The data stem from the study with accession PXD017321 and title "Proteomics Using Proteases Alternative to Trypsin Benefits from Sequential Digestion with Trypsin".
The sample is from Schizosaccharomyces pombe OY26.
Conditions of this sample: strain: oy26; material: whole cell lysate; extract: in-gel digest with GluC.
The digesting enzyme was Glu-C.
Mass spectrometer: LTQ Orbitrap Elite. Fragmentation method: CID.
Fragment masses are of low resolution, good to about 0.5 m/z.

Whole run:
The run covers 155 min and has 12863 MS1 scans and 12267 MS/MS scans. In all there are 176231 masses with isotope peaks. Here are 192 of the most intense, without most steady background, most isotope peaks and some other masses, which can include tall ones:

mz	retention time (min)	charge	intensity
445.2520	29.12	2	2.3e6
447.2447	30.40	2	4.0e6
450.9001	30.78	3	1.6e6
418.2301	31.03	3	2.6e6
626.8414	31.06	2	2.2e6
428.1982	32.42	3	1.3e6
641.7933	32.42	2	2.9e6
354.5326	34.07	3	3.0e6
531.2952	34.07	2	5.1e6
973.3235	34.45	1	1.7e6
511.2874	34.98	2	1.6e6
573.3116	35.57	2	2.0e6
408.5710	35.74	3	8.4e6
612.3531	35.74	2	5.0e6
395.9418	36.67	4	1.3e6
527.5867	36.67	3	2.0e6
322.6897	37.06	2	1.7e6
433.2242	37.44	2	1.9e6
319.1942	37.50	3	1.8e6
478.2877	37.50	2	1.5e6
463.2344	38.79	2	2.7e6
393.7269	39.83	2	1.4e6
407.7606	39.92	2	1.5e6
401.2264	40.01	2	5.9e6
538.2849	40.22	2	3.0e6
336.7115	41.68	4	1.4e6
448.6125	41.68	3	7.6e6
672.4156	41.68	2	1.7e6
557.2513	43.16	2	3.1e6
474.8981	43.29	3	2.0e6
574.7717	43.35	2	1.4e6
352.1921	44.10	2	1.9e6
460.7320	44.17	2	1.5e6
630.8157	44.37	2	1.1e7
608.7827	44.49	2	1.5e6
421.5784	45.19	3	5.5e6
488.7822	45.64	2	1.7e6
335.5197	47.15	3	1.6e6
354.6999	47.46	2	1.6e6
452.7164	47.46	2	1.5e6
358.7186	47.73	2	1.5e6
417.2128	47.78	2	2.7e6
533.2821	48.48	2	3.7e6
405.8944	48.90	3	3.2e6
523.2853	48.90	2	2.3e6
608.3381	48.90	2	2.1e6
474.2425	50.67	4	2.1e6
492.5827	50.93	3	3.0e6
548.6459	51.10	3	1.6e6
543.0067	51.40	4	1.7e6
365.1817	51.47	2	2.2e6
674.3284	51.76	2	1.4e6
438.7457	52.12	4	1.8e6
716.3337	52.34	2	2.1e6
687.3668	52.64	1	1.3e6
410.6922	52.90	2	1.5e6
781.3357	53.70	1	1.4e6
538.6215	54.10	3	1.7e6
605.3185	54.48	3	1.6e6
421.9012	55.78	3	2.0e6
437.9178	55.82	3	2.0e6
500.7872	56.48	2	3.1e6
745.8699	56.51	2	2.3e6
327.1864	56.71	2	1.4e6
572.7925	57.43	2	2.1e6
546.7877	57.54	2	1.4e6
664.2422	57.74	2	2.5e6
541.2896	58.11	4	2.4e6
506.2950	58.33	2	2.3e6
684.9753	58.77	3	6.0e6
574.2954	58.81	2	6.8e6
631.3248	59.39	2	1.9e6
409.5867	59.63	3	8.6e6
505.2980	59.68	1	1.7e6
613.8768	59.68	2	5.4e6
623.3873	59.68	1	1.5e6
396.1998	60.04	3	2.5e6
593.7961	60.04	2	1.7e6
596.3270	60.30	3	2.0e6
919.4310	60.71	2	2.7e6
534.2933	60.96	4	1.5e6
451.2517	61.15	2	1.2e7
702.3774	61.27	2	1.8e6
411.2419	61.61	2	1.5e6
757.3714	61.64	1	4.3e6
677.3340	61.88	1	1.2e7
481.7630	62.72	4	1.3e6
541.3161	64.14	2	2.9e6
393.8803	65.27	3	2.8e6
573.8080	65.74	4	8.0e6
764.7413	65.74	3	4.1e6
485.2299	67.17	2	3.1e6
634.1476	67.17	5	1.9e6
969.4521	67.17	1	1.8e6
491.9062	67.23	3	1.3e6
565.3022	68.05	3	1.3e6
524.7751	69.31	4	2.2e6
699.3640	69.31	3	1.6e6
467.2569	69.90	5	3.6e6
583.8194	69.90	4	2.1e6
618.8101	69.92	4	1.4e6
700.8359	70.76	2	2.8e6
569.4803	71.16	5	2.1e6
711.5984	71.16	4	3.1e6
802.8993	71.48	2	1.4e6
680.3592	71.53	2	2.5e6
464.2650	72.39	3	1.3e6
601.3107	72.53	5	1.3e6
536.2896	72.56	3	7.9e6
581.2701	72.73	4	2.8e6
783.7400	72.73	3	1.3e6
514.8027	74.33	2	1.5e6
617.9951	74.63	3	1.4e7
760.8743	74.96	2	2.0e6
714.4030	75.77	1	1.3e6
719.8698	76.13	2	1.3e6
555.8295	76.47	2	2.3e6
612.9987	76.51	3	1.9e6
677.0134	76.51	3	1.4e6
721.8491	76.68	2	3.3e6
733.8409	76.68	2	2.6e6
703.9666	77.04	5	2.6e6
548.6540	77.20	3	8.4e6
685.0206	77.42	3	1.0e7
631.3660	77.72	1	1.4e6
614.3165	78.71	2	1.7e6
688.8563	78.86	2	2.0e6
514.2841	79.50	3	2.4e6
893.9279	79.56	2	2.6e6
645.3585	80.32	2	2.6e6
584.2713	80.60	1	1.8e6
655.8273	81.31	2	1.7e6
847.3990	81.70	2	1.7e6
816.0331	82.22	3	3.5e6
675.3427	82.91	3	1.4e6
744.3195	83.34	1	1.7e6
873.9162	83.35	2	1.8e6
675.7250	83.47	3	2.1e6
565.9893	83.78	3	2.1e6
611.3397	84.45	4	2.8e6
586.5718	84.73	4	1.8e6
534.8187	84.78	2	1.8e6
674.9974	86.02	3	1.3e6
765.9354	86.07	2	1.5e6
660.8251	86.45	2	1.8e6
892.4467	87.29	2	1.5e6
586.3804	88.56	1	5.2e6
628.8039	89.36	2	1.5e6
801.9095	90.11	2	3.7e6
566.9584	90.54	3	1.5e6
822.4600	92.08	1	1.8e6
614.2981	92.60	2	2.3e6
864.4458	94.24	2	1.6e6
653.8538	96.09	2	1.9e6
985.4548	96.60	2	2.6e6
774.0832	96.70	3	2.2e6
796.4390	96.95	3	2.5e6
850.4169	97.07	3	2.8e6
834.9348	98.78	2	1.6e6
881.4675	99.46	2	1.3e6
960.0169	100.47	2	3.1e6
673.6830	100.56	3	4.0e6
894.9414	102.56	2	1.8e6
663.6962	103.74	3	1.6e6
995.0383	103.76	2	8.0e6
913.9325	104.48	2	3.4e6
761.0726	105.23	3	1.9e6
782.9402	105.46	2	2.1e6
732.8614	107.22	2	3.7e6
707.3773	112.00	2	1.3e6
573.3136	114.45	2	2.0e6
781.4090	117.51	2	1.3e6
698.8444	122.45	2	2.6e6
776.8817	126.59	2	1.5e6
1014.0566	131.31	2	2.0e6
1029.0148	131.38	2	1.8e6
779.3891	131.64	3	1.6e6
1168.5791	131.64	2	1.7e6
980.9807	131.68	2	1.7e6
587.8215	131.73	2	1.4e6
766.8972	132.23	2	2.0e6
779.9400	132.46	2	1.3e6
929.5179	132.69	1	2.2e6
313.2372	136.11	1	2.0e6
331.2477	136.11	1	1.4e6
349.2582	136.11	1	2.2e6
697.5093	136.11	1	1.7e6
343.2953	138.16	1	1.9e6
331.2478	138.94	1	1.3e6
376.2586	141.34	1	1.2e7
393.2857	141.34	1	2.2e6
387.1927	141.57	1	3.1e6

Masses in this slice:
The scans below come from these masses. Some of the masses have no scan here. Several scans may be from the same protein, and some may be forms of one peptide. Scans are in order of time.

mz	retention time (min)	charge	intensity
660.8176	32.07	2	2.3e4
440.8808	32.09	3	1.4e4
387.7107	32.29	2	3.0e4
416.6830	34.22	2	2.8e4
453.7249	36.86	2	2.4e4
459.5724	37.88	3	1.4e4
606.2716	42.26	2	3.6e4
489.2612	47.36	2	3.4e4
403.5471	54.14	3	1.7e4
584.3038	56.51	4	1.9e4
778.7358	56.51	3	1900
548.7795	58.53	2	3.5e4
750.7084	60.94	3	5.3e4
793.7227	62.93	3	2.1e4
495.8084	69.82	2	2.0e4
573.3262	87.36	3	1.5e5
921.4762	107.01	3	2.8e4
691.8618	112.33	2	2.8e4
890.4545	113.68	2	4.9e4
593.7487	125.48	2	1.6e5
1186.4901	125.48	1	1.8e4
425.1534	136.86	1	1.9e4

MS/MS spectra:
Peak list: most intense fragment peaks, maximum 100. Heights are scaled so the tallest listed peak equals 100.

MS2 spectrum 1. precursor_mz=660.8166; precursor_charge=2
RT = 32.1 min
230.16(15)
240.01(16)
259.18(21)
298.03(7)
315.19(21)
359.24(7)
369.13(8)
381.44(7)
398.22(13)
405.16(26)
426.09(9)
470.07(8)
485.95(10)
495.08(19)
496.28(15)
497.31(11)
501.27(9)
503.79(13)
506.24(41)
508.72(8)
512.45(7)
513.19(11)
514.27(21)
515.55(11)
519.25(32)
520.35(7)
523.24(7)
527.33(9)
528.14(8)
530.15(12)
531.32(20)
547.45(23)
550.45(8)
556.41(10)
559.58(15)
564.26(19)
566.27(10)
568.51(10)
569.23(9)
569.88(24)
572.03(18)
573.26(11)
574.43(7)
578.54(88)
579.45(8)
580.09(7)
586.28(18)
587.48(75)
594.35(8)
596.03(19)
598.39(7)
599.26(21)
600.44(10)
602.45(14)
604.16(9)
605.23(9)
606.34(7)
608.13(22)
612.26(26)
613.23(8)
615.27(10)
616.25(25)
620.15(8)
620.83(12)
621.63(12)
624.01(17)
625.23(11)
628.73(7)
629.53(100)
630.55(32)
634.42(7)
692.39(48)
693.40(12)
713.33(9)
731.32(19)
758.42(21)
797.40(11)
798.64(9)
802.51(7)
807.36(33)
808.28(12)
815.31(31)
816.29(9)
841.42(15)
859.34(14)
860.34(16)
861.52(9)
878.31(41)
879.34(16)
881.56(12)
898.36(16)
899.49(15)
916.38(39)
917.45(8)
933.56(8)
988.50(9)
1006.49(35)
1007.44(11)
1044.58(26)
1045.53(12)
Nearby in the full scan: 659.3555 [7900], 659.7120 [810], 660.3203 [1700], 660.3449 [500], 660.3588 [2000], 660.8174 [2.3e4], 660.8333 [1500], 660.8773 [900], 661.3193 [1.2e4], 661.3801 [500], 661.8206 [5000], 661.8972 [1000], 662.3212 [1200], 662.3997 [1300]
Peptide call: NAEKADSVTKEE
Estimated probability: 99%
Annotation:
| m/z | ion |
|---|---|
| 405.16 | y3 |
| 506.24 | y4 |
| 605.23 | y5 |
| 692.39 | y6 |
| 807.36 | y7 |
| 878.31 | y8 |
| 1006.49 | y9 |
| 568.51 | y10 2+ |
| 315.19 | b3 |
| 514.27 | b5 |
| 629.53 | b6 |
| 815.31 | b8 |
| 916.38 | b9 |
| 1044.58 | b10 |
| 587.48 | b11 2+ |
| 298.03 | b3-NH3 |
| 426.09 | b4-NH3 |
| 612.26 | b6-NH3 |
| 797.40 | b8-H2O |
| 898.36 | b9-H2O |
| 613.23 | b6-NH3 iso1 |
| 630.55 | b6 iso1 |
| 693.40 | y6 iso1 |
| 808.28 | y7 iso1 |
| 816.29 | b8 iso1 |
| 879.34 | y8 iso1 |
| 917.45 | b9 iso1 |
| 1007.44 | y9 iso1 |
| 1045.53 | b10 iso1 |

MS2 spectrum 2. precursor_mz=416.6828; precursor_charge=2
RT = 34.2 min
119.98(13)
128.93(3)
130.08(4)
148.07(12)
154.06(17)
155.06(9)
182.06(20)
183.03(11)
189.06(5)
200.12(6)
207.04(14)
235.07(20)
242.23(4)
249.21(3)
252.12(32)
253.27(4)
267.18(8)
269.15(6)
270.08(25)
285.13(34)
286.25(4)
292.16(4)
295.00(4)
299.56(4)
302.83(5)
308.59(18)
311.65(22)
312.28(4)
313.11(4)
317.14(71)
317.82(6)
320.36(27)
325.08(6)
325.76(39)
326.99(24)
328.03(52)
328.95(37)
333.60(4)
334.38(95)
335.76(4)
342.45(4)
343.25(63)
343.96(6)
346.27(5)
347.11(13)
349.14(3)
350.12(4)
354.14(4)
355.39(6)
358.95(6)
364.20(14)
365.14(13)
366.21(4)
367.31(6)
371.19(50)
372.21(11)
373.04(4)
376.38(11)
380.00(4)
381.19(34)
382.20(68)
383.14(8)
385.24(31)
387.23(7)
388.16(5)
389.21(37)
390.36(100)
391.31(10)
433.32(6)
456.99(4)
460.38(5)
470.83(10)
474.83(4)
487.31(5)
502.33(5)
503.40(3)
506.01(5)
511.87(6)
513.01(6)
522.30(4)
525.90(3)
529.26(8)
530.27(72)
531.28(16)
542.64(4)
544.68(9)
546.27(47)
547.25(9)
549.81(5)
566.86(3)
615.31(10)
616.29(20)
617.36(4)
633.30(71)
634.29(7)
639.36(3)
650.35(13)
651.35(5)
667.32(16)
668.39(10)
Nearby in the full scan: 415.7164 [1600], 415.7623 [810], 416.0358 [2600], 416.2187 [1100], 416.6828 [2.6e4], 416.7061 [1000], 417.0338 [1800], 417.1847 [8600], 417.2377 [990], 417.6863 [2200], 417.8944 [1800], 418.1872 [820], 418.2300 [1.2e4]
Peptide call: QASFNHE
Estimated probability: 80%
Runners-up: something else, probability 20%
Annotation:
| m/z | ion |
|---|---|
| 148.07 | y1 |
| 285.13 | y2 |
| 546.27 | y4 |
| 633.30 | y5 |
| 317.14 | y5 2+ |
| 200.12 | b2 |
| 130.08 | y1-H2O |
| 267.18 | y2-H2O |
| 529.26 | y4-NH3 |
| 615.31 | y5-H2O |
| 616.29 | y5-NH3 |
| 182.06 | b2-H2O |
| 269.15 | b3-H2O |
| 270.08 | b3-NH3 |
| 530.27 | b5-H2O |
| 667.32 | b6-H2O |
| 119.98 | immonium F |
| 547.25 | y4 iso1 |
| 617.36 | y5-NH3 iso1 |
| 634.29 | y5 iso1 |

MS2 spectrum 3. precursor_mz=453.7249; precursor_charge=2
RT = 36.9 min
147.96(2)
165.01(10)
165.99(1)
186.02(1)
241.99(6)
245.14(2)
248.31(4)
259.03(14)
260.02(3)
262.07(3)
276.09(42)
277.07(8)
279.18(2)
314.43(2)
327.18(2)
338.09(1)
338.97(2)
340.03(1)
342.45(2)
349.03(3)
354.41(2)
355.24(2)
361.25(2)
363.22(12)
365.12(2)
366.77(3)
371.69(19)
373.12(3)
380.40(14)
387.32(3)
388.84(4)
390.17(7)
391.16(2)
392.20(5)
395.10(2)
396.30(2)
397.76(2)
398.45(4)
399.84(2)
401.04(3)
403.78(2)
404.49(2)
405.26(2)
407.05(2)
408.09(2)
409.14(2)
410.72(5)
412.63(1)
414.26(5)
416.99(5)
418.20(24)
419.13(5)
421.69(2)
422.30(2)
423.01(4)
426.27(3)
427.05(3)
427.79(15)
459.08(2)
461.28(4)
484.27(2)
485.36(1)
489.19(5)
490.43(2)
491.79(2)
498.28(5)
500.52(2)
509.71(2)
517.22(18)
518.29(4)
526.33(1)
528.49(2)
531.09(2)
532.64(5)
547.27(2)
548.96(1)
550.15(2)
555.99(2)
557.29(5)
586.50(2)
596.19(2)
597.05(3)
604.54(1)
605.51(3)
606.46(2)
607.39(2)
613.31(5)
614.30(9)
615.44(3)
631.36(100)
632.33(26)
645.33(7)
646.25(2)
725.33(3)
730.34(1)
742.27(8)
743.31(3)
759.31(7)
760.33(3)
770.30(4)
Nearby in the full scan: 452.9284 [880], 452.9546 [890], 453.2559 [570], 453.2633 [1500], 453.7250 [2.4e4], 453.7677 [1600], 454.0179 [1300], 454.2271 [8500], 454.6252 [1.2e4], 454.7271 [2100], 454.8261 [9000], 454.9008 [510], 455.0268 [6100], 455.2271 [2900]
Peptide call: FQNVRNE
Estimated probability: 99%
Annotation:
| m/z | ion |
|---|---|
| 147.96 | y1 |
| 262.07 | y2 |
| 418.20 | y3 |
| 517.22 | y4 |
| 631.36 | y5 |
| 276.09 | b2 |
| 390.17 | b3 |
| 489.19 | b4 |
| 645.33 | b5 |
| 613.31 | y5-H2O |
| 614.30 | y5-NH3 |
| 259.03 | b2-NH3 |
| 373.12 | b3-NH3 |
| 380.40 | y6 2+ or b6 2+ |
| 391.16 | b3 iso1 |
| 419.13 | y3 iso1 |
| 518.29 | y4 iso1 |
| 615.44 | y5-NH3 iso1 |
| 632.33 | y5 iso1 |
| 646.25 | b5 iso1 |

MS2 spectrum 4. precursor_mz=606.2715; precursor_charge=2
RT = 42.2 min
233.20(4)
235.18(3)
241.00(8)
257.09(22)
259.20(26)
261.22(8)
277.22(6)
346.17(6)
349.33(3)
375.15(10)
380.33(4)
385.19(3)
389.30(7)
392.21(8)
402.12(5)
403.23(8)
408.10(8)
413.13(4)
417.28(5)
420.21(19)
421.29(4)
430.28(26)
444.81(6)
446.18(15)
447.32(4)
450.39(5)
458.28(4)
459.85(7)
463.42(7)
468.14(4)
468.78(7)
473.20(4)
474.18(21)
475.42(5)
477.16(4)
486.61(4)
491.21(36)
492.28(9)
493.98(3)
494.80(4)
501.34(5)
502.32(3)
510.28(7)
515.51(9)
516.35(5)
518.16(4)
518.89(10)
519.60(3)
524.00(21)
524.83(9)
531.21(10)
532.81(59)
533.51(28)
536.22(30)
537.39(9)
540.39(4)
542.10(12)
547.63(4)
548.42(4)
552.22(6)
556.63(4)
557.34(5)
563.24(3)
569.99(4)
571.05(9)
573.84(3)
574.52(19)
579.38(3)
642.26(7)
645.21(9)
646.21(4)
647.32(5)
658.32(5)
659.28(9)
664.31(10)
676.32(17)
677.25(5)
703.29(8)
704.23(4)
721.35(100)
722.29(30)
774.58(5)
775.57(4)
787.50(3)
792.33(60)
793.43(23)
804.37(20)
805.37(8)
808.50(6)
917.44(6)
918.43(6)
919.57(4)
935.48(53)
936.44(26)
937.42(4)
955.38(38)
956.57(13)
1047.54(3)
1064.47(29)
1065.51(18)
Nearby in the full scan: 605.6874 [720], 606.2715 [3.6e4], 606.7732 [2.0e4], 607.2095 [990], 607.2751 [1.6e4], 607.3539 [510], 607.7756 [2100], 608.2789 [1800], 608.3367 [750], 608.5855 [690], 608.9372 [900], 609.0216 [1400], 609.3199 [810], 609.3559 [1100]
Peptide call: AGQYAGQKMEE
Estimated probability: 99%
Annotation:
| m/z | ion |
|---|---|
| 277.22 | y2 |
| 408.10 | y3 |
| 536.22 | y4 |
| 664.31 | y5 |
| 721.35 | y6 |
| 792.33 | y7 |
| 955.38 | y8 |
| 257.09 | b3 |
| 420.21 | b4 |
| 491.21 | b5 |
| 676.32 | b7 |
| 804.37 | b8 |
| 935.48 | b9 |
| 1064.47 | b10 |
| 532.81 | b10 2+ |
| 703.29 | y6-H2O |
| 402.12 | b4-H2O |
| 403.23 | b4-NH3 |
| 473.20 | b5-H2O |
| 474.18 | b5-NH3 |
| 531.21 | b6-NH3 |
| 658.32 | b7-H2O |
| 659.28 | b7-NH3 |
| 917.44 | b9-H2O |
| 918.43 | b9-NH3 |
| 1047.54 | b10-NH3 |
| 392.21 | a4 |
| 421.29 | b4 iso1 |
| 492.28 | b5 iso1 |
| 537.39 | y4 iso1 |
| 677.25 | b7 iso1 |
| 722.29 | y6 iso1 |
| 793.43 | y7 iso1 |
| 805.37 | b8 iso1 |
| 919.57 | b9-NH3 iso1 |
| 936.44 | b9 iso1 |
| 956.57 | y8 iso1 |
| 1065.51 | b10 iso1 |

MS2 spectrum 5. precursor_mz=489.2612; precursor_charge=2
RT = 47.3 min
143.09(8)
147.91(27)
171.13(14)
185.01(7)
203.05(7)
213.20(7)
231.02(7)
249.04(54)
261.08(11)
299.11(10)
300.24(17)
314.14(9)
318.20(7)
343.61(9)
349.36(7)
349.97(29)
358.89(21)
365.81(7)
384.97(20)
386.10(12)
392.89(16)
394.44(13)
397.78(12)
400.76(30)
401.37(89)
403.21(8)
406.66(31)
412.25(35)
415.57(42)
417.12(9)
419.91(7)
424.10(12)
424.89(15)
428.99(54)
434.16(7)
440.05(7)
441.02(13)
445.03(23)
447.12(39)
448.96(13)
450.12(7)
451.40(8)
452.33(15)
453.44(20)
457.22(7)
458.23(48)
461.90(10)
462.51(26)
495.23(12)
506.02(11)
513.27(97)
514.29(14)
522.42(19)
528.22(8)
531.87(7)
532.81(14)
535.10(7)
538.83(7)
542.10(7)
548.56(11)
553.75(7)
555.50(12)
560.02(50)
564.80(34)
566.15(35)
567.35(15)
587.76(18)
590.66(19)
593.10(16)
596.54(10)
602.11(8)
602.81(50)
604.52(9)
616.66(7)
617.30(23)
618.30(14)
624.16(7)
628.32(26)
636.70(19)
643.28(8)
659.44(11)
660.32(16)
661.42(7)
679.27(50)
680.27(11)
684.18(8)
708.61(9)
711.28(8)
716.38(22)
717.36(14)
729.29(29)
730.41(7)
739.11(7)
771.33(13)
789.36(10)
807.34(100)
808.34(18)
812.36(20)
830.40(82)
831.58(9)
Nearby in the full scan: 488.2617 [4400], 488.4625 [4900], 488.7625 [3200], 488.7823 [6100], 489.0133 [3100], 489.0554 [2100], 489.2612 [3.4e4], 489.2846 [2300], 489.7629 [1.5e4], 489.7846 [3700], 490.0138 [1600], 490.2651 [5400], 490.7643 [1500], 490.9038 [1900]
Peptide call: AVKLTDTTE
Estimated probability: 99%
Annotation:
| m/z | ion |
|---|---|
| 147.91 | y1 |
| 249.04 | y2 |
| 349.97 | y3 |
| 566.15 | y5 |
| 679.27 | y6 |
| 807.34 | y7 |
| 171.13 | b2 |
| 299.11 | b3 |
| 412.25 | b4 |
| 513.27 | b5 |
| 628.32 | b6 |
| 729.29 | b7 |
| 830.40 | b8 |
| 231.02 | y2-H2O |
| 789.36 | y7-H2O |
| 495.23 | b5-H2O |
| 711.28 | b7-H2O |
| 812.36 | b8-H2O |
| 143.09 | a2 |
| 514.29 | b5 iso1 |
| 567.35 | y5 iso1 |
| 680.27 | y6 iso1 |
| 730.41 | b7 iso1 |
| 808.34 | y7 iso1 |
| 831.58 | b8 iso1 |

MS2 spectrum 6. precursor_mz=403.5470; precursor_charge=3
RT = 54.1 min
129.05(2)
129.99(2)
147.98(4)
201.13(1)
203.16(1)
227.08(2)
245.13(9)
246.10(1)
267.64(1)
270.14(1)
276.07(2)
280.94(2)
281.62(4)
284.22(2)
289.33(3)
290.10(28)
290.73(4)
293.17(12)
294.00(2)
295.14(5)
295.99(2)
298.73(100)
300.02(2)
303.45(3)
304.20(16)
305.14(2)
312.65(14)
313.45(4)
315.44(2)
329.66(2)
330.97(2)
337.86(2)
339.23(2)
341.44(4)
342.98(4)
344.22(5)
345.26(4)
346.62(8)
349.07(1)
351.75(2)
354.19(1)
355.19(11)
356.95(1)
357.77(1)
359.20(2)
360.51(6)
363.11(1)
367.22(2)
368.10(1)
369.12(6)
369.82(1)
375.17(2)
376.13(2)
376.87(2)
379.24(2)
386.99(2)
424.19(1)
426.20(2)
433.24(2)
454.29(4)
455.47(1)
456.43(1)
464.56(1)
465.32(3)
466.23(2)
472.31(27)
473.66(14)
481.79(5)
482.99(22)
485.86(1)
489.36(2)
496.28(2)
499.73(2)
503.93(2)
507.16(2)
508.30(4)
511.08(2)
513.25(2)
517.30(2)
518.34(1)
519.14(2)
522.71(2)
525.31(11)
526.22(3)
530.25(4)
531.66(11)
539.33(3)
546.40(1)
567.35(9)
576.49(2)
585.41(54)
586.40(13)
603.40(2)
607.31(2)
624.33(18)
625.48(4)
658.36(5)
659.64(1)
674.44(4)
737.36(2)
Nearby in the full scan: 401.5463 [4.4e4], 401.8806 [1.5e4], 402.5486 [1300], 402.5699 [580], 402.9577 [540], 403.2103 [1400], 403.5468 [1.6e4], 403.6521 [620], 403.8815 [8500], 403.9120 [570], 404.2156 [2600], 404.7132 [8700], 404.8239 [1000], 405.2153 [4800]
Peptide call: SAHDNVLKVPE
Estimated probability: 99%
Annotation:
| m/z | ion |
|---|---|
| 245.13 | y2 |
| 344.22 | y3 |
| 472.31 | y4 |
| 585.41 | y5 |
| 293.17 | y5 2+ |
| 525.31 | b5 |
| 624.33 | b6 |
| 312.65 | b6 2+ |
| 433.24 | b8 2+ |
| 482.99 | b9 2+ |
| 531.66 | b10 2+ |
| 454.29 | y4-H2O |
| 567.35 | y5-H2O |
| 607.31 | b6-NH3 |
| 455.47 | y4-H2O iso1 |
| 526.22 | b5 iso1 |
| 586.40 | y5 iso1 |
| 625.48 | b6 iso1 |

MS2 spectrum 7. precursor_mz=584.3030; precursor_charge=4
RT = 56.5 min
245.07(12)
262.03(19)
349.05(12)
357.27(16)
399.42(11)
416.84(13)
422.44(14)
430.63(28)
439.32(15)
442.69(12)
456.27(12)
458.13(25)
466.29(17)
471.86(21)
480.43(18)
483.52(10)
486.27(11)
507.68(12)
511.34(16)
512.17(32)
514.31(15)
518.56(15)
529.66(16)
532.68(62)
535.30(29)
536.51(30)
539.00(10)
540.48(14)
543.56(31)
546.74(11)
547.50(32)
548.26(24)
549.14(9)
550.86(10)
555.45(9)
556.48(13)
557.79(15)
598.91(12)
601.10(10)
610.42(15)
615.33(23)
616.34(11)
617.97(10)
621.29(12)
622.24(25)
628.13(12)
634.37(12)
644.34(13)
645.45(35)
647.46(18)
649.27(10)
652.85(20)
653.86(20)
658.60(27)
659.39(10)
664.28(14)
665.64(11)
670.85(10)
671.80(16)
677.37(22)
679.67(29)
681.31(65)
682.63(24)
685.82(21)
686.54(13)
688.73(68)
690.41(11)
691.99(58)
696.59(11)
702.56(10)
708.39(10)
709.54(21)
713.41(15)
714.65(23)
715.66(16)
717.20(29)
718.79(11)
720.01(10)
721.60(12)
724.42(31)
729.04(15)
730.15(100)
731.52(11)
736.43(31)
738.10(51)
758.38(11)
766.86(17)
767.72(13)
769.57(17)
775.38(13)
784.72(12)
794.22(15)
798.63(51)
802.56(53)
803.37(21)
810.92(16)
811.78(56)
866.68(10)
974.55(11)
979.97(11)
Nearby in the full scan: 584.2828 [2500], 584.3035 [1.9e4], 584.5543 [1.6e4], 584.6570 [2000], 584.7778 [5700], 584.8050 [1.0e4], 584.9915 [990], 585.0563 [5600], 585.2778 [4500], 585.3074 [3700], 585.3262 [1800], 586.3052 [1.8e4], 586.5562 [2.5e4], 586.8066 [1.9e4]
Peptide call: KAKQAGEFVSDKAGDAKELVNE
Estimated probability: 99%
Annotation:
| m/z | ion |
|---|---|
| 262.03 | y2 |
| 731.52 | y6 |
| 974.55 | y9 |
| 688.73 | y13 2+ |
| 738.10 | y14 2+ |
| 811.78 | y15 2+ |
| 736.43 | y21 3+ |
| 681.31 | b13 2+ |
| 709.54 | b14 2+ |
| 766.86 | b15 2+ |
| 866.68 | b17 2+ |
| 691.99 | b20 3+ |
| 456.27 | b4 or y4-H2O |
| 713.41 | b7 or y6-H2O |
| 802.56 | y7 or b16 2+ |

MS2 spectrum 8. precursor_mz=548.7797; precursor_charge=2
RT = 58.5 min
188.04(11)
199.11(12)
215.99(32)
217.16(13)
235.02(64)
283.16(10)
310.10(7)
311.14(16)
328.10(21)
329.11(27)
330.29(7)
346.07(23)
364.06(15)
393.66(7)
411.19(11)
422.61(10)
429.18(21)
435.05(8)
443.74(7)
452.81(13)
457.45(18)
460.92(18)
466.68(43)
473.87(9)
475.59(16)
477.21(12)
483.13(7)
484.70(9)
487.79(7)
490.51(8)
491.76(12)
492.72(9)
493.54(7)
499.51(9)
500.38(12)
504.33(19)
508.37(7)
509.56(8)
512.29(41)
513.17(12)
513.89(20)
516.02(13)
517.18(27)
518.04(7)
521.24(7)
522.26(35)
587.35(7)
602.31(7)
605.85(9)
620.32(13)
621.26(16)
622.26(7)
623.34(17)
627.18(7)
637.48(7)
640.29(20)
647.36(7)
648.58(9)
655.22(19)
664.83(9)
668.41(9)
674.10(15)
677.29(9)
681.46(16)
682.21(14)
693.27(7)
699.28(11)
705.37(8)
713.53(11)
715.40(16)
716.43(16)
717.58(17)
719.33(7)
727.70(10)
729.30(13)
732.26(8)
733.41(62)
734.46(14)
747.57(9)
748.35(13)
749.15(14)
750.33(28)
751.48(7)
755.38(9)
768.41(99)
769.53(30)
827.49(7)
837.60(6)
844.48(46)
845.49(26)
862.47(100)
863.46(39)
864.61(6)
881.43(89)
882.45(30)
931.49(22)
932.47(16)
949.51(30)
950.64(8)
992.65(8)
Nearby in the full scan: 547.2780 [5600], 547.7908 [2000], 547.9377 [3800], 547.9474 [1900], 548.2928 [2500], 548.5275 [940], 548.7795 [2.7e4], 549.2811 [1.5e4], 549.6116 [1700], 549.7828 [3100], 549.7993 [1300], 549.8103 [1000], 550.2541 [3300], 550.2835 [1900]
Peptide call: NTIKYIESE
Estimated probability: 99%
Annotation:
| m/z | ion |
|---|---|
| 235.02 | y2 |
| 364.06 | y3 |
| 477.21 | y4 |
| 640.29 | y5 |
| 768.41 | y6 |
| 881.43 | y7 |
| 491.76 | y8 2+ |
| 215.99 | b2 |
| 329.11 | b3 |
| 620.32 | b5 |
| 733.41 | b6 |
| 862.47 | b7 |
| 949.51 | b8 |
| 346.07 | y3-H2O |
| 750.33 | y6-H2O |
| 199.11 | b2-NH3 |
| 311.14 | b3-H2O |
| 602.31 | b5-H2O |
| 715.40 | b6-H2O |
| 716.43 | b6-NH3 |
| 844.48 | b7-H2O |
| 931.49 | b8-H2O |
| 188.04 | a2 |
| 705.37 | a6 |
| 734.46 | b6 iso1 |
| 751.48 | y6-H2O iso1 |
| 769.53 | y6 iso1 |
| 845.49 | b7-H2O iso1 |
| 863.46 | b7 iso1 |
| 882.45 | y7 iso1 |
| 950.64 | b8 iso1 |

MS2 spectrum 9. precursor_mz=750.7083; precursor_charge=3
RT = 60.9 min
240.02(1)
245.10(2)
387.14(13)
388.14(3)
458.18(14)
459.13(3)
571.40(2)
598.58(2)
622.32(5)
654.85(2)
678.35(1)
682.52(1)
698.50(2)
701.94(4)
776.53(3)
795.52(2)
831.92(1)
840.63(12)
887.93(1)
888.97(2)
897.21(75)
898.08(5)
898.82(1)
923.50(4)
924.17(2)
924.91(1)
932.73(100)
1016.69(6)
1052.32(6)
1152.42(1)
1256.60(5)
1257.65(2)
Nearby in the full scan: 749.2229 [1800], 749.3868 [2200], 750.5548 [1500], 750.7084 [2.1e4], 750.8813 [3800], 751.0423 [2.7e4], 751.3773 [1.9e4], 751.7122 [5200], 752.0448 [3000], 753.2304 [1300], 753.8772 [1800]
Peptide call: HQGGSNTLQQTKDVGGAIAPAAE
Estimated probability: 99%
Annotation:
| m/z | ion |
|---|---|
| 387.14 | y4 |
| 458.18 | y5 |
| 923.50 | b9 |
| 840.63 | b17 2+ |
| 897.21 | b18 2+ |
| 932.73 | b19 2+ |
| 622.32 | b19 3+ |
| 1016.69 | b21 2+ |
| 1052.32 | b22 2+ |
| 701.94 | b22 3+ |
| 388.14 | y4 iso1 |
| 459.13 | y5 iso1 |

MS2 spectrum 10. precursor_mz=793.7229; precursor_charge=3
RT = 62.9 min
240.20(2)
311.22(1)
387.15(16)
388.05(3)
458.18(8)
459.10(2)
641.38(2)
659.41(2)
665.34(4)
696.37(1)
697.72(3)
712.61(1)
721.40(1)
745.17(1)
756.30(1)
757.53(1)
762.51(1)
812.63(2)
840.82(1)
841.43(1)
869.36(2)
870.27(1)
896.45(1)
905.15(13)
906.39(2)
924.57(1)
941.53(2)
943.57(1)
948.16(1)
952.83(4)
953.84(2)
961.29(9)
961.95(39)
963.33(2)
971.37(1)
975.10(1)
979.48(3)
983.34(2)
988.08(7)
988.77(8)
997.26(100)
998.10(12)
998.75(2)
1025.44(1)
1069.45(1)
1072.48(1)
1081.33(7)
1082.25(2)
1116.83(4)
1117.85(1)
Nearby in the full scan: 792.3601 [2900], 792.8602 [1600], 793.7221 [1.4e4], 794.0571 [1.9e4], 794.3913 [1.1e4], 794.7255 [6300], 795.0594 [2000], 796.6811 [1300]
Against scan 9, this peptide measures about 129.04 Da heavier. Shared peaks include scan 9's y4 and y5. Shifted by that mass, divided by the ion's charge: scan 9's b17 2+ to 905.15 (b18 2+ here), b18 2+ to 961.95 (b19 2+ here), b19 2+ to 997.26 (b20 2+ here), b19 3+ to 665.34 (b20 3+ here), b21 2+ to 1081.33 (b22 2+ here).
Peptide call: EHQGGSNTLQQTKDVGGAIAPAAE
Estimated probability: 90%
Annotation:
| m/z | ion |
|---|---|
| 387.15 | y4 |
| 458.18 | y5 |
| 812.63 | b15 2+ |
| 905.15 | b18 2+ |
| 961.95 | b19 2+ |
| 997.26 | b20 2+ |
| 665.34 | b20 3+ |
| 1081.33 | b22 2+ |
| 988.08 | b20-H2O 2+ |
| 388.05 | y4 iso1 |
| 459.10 | y5 iso1 |

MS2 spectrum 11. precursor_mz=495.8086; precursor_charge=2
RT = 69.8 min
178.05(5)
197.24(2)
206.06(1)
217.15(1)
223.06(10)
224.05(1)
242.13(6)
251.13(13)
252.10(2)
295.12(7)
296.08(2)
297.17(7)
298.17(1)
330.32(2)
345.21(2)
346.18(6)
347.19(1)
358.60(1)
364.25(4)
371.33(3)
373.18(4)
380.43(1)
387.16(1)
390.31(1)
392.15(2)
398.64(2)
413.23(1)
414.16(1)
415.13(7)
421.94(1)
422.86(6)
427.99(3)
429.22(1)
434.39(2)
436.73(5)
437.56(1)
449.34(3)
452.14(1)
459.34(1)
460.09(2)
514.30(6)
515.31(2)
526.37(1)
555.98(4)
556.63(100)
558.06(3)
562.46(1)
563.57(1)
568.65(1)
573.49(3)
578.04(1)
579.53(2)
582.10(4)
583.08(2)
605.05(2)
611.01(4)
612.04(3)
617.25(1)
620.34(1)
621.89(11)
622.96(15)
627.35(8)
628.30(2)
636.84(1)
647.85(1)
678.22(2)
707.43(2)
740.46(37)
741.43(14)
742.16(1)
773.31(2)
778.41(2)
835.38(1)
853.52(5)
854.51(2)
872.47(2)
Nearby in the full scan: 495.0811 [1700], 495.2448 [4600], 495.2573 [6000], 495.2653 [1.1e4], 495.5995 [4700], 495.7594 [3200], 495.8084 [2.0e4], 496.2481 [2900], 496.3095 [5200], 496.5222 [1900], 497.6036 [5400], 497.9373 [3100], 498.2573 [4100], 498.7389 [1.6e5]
Peptide call: HIIIPRLE
Estimated probability: 95%
Annotation:
| m/z | ion |
|---|---|
| 514.30 | y4 |
| 627.35 | y5 |
| 740.46 | y6 |
| 853.52 | y7 |
| 251.13 | b2 |
| 364.25 | b3 |
| 346.18 | b3-H2O |
| 223.06 | a2 |
| 449.34 | a4 |
| 515.31 | y4 iso1 |
| 628.30 | y5 iso1 |
| 741.43 | y6 iso1 |
| 854.51 | y7 iso1 |

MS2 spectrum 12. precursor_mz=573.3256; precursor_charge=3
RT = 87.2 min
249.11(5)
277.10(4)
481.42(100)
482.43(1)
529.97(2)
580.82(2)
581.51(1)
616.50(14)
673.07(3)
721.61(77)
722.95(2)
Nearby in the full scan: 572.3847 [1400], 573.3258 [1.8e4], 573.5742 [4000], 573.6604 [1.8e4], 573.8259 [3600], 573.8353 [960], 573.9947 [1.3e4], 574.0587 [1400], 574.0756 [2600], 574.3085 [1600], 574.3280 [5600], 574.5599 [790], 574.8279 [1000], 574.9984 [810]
Peptide call: YLPIAGLPRFTKAAAE
Estimated probability: 90%
Annotation:
| m/z | ion |
|---|---|
| 616.50 | y12 2+ |
| 673.07 | y13 2+ |
| 721.61 | y14 2+ |
| 481.42 | y14 3+ |
| 277.10 | b2 |
| 249.11 | a2 |

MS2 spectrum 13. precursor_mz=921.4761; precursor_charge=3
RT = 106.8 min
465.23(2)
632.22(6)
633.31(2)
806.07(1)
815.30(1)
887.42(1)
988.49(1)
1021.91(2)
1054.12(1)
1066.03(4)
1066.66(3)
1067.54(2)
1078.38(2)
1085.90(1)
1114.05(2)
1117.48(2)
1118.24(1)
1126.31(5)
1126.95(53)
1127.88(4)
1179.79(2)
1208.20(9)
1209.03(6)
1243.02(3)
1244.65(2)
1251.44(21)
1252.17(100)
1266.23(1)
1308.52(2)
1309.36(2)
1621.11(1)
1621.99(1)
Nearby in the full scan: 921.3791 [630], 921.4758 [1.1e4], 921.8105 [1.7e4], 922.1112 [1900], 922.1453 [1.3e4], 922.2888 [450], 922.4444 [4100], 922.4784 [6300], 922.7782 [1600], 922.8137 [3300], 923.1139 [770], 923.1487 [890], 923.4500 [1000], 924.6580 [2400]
Peptide call: unassigned

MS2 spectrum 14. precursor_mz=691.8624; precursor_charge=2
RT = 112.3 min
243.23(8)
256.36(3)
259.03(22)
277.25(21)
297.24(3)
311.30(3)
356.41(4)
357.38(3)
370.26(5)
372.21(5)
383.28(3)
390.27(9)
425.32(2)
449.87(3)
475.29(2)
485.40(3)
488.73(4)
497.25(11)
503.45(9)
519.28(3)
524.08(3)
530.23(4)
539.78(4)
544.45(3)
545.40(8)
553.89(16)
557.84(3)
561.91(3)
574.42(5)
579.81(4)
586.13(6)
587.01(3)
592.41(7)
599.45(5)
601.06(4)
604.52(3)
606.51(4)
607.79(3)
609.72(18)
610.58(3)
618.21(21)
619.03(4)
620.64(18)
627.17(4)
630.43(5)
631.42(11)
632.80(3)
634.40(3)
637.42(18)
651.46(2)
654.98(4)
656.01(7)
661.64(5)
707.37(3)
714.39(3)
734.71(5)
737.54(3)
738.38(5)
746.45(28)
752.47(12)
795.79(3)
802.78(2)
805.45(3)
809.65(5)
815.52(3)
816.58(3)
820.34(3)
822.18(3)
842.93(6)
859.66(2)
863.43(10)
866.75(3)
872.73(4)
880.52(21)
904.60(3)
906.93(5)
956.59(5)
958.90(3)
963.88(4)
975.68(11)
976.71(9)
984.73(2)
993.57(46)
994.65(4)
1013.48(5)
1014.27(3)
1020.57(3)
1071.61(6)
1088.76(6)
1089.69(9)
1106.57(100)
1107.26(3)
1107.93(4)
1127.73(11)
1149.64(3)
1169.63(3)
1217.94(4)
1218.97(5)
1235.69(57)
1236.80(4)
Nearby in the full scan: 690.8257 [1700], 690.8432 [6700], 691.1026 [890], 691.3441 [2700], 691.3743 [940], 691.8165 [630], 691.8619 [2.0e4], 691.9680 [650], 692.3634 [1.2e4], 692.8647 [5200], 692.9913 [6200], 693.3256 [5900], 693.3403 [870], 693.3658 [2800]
Peptide call: IAANGPIDQLLEE
Estimated probability: 99%
Annotation:
| m/z | ion |
|---|---|
| 277.25 | y2 |
| 390.27 | y3 |
| 503.45 | y4 |
| 631.42 | y5 |
| 746.45 | y6 |
| 956.59 | y8 |
| 1127.73 | y10 |
| 256.36 | b3 |
| 370.26 | b4 |
| 637.42 | b7 |
| 752.47 | b8 |
| 880.52 | b9 |
| 993.57 | b10 |
| 1106.57 | b11 |
| 1235.69 | b12 |
| 372.21 | y3-H2O |
| 863.43 | b9-NH3 |
| 975.68 | b10-H2O |
| 1088.76 | b11-H2O |
| 1089.69 | b11-NH3 |
| 994.65 | b10 iso1 |
| 1236.80 | b12 iso1 |

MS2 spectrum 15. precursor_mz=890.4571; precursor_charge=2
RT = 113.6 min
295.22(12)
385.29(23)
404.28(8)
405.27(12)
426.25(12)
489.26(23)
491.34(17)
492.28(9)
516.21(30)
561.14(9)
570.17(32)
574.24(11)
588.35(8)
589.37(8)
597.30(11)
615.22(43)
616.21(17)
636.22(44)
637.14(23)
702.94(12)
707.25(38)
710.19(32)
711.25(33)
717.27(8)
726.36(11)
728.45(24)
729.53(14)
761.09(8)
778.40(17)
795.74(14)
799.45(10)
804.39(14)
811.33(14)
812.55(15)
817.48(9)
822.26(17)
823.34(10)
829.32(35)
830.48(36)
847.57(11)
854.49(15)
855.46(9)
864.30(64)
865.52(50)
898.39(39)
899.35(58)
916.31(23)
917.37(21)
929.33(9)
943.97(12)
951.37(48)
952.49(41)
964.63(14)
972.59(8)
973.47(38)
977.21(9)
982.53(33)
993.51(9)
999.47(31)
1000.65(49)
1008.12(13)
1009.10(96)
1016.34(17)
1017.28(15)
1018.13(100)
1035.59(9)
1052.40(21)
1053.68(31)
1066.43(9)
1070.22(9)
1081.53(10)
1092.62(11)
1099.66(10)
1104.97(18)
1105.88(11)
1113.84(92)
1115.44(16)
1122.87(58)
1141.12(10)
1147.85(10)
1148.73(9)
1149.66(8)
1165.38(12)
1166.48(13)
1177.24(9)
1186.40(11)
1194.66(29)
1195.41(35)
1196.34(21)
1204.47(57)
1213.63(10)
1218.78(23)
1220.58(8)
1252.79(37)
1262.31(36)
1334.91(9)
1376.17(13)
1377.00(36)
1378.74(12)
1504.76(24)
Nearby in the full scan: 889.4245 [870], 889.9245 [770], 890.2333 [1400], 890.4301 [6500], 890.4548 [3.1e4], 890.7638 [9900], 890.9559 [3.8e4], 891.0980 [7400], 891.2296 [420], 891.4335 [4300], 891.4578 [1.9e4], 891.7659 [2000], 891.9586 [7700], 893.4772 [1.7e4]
Peptide call: (+42.01)-SSSVLVLTSPGFASKEE
Estimated probability: 99%
Annotation:
| m/z | ion |
|---|---|
| 405.27 | y3 |
| 710.19 | y6 |
| 864.30 | y8 |
| 951.37 | y9 |
| 1052.40 | y10 |
| 1165.38 | y11 |
| 516.21 | b5 |
| 615.22 | b6 |
| 728.45 | b7 |
| 829.32 | b8 |
| 916.31 | b9 |
| 597.30 | b6-H2O |
| 811.33 | b8-H2O |
| 898.39 | b9-H2O |
| 616.21 | b6 iso1 |
| 729.53 | b7 iso1 |

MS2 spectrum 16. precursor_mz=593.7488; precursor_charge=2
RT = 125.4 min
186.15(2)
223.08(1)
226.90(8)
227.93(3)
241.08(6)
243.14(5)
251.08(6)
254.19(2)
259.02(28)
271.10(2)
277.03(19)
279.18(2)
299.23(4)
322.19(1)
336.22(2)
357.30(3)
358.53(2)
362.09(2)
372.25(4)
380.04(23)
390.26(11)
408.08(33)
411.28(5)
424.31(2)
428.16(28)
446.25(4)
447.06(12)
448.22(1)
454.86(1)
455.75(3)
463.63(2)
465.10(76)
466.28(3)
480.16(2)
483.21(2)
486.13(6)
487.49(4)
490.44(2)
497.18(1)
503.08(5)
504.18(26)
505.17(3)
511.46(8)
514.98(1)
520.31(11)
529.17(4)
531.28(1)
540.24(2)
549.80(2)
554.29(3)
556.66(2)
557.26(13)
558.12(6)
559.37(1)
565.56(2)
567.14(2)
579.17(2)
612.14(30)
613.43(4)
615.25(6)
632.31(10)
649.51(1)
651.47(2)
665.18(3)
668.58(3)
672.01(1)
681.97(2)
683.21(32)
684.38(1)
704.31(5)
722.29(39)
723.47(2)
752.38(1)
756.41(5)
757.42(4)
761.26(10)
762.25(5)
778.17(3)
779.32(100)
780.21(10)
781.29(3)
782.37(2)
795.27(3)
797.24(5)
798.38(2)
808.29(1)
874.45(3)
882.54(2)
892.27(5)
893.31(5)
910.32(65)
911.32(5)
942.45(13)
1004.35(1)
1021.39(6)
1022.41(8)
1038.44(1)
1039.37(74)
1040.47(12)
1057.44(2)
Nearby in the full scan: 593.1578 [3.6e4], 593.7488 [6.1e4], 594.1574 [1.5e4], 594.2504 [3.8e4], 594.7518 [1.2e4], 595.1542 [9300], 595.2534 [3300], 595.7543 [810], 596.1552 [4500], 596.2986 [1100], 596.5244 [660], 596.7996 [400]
Peptide call: (+42.01)-SDYGFANIEE
Estimated probability: 99%
Annotation:
| m/z | ion |
|---|---|
| 277.03 | y2 |
| 390.26 | y3 |
| 504.18 | y4 |
| 722.29 | y6 |
| 779.32 | y7 |
| 942.45 | y8 |
| 1057.44 | y9 |
| 408.08 | b3 |
| 465.10 | b4 |
| 612.14 | b5 |
| 683.21 | b6 |
| 797.24 | b7 |
| 910.32 | b8 |
| 1039.37 | b9 |
| 259.02 | y2-H2O |
| 486.13 | y4-H2O |
| 557.26 | y5-H2O |
| 704.31 | y6-H2O |
| 761.26 | y7-H2O |
| 447.06 | b4-H2O |
| 665.18 | b6-H2O |
| 892.27 | b8-H2O |
| 893.31 | b8-NH3 |
| 1021.39 | b9-H2O |
| 1022.41 | b9-NH3 |
| 380.04 | a3 |
| 448.22 | b4-H2O iso1 |
| 466.28 | b4 iso1 |
| 505.17 | y4 iso1 |
| 684.38 | b6 iso1 |
| 723.47 | y6 iso1 |
| 798.38 | b7 iso1 |
| 911.32 | b8 iso1 |
| 1040.47 | b9 iso1 |

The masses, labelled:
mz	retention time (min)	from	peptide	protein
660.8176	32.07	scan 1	NAEKADSVTKEE	vma8
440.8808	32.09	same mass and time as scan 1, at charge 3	NAEKADSVTKEE	vma8
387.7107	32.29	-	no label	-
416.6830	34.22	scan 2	QASFNHE (uncertain)	aat2, if the peptide is right
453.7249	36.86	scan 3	FQNVRNE	SPAC17G8.08c
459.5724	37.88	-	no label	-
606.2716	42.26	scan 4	AGQYAGQKMEE	ish1
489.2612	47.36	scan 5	AVKLTDTTE	dre2
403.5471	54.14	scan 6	SAHDNVLKVPE	dre2
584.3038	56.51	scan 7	KAKQAGEFVSDKAGDAKELVNE	ish1
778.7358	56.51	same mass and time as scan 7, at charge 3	KAKQAGEFVSDKAGDAKELVNE	ish1
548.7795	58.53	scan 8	NTIKYIESE	vma8
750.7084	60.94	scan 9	HQGGSNTLQQTKDVGGAIAPAAE	vma8
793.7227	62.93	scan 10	EHQGGSNTLQQTKDVGGAIAPAAE	vma8
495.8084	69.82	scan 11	HIIIPRLE	vma8
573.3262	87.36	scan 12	YLPIAGLPRFTKAAAE	aat2
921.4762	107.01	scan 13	no label	-
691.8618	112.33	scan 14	IAANGPIDQLLEE	SPAC17G8.08c
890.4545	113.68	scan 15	(+42.01)-SSSVLVLTSPGFASKEE	dre2
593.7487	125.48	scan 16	(+42.01)-SDYGFANIEE	aat2
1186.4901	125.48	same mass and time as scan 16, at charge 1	(+42.01)-SDYGFANIEE	aat2
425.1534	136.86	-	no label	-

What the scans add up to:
- Scans 1, 8, 9, 10 and 11: 5 peptides of V-type proton ATPase subunit D (vma8, O59823). These scans cover residues 176-192 and 213-247 of its 285 residues.
- Scans 3 and 14: 2 peptides of GDT1-like protein C17G8.08c (SPAC17G8.08c, Q10320). These scans cover residues 146-165 of its 287 residues.
- Scans 4 and 7: 2 peptides of Stress response protein ish1 (ish1, Q9Y7X6). These scans cover residues 245-266 and 271-281 of its 684 residues.
- Scans 5, 6 and 15: 3 peptides of Fe-S cluster assembly protein dre2 (dre2, O74821). These scans cover residues 2-18, 174-184 and 220-228 of its 288 residues.
- Scans 12 and 16: 2 peptides of Aspartate aminotransferase, cytoplasmic (aat2, O42652). These scans cover residues 2-11 and 70-85 of its 409 residues. Scan 2 may belong here too.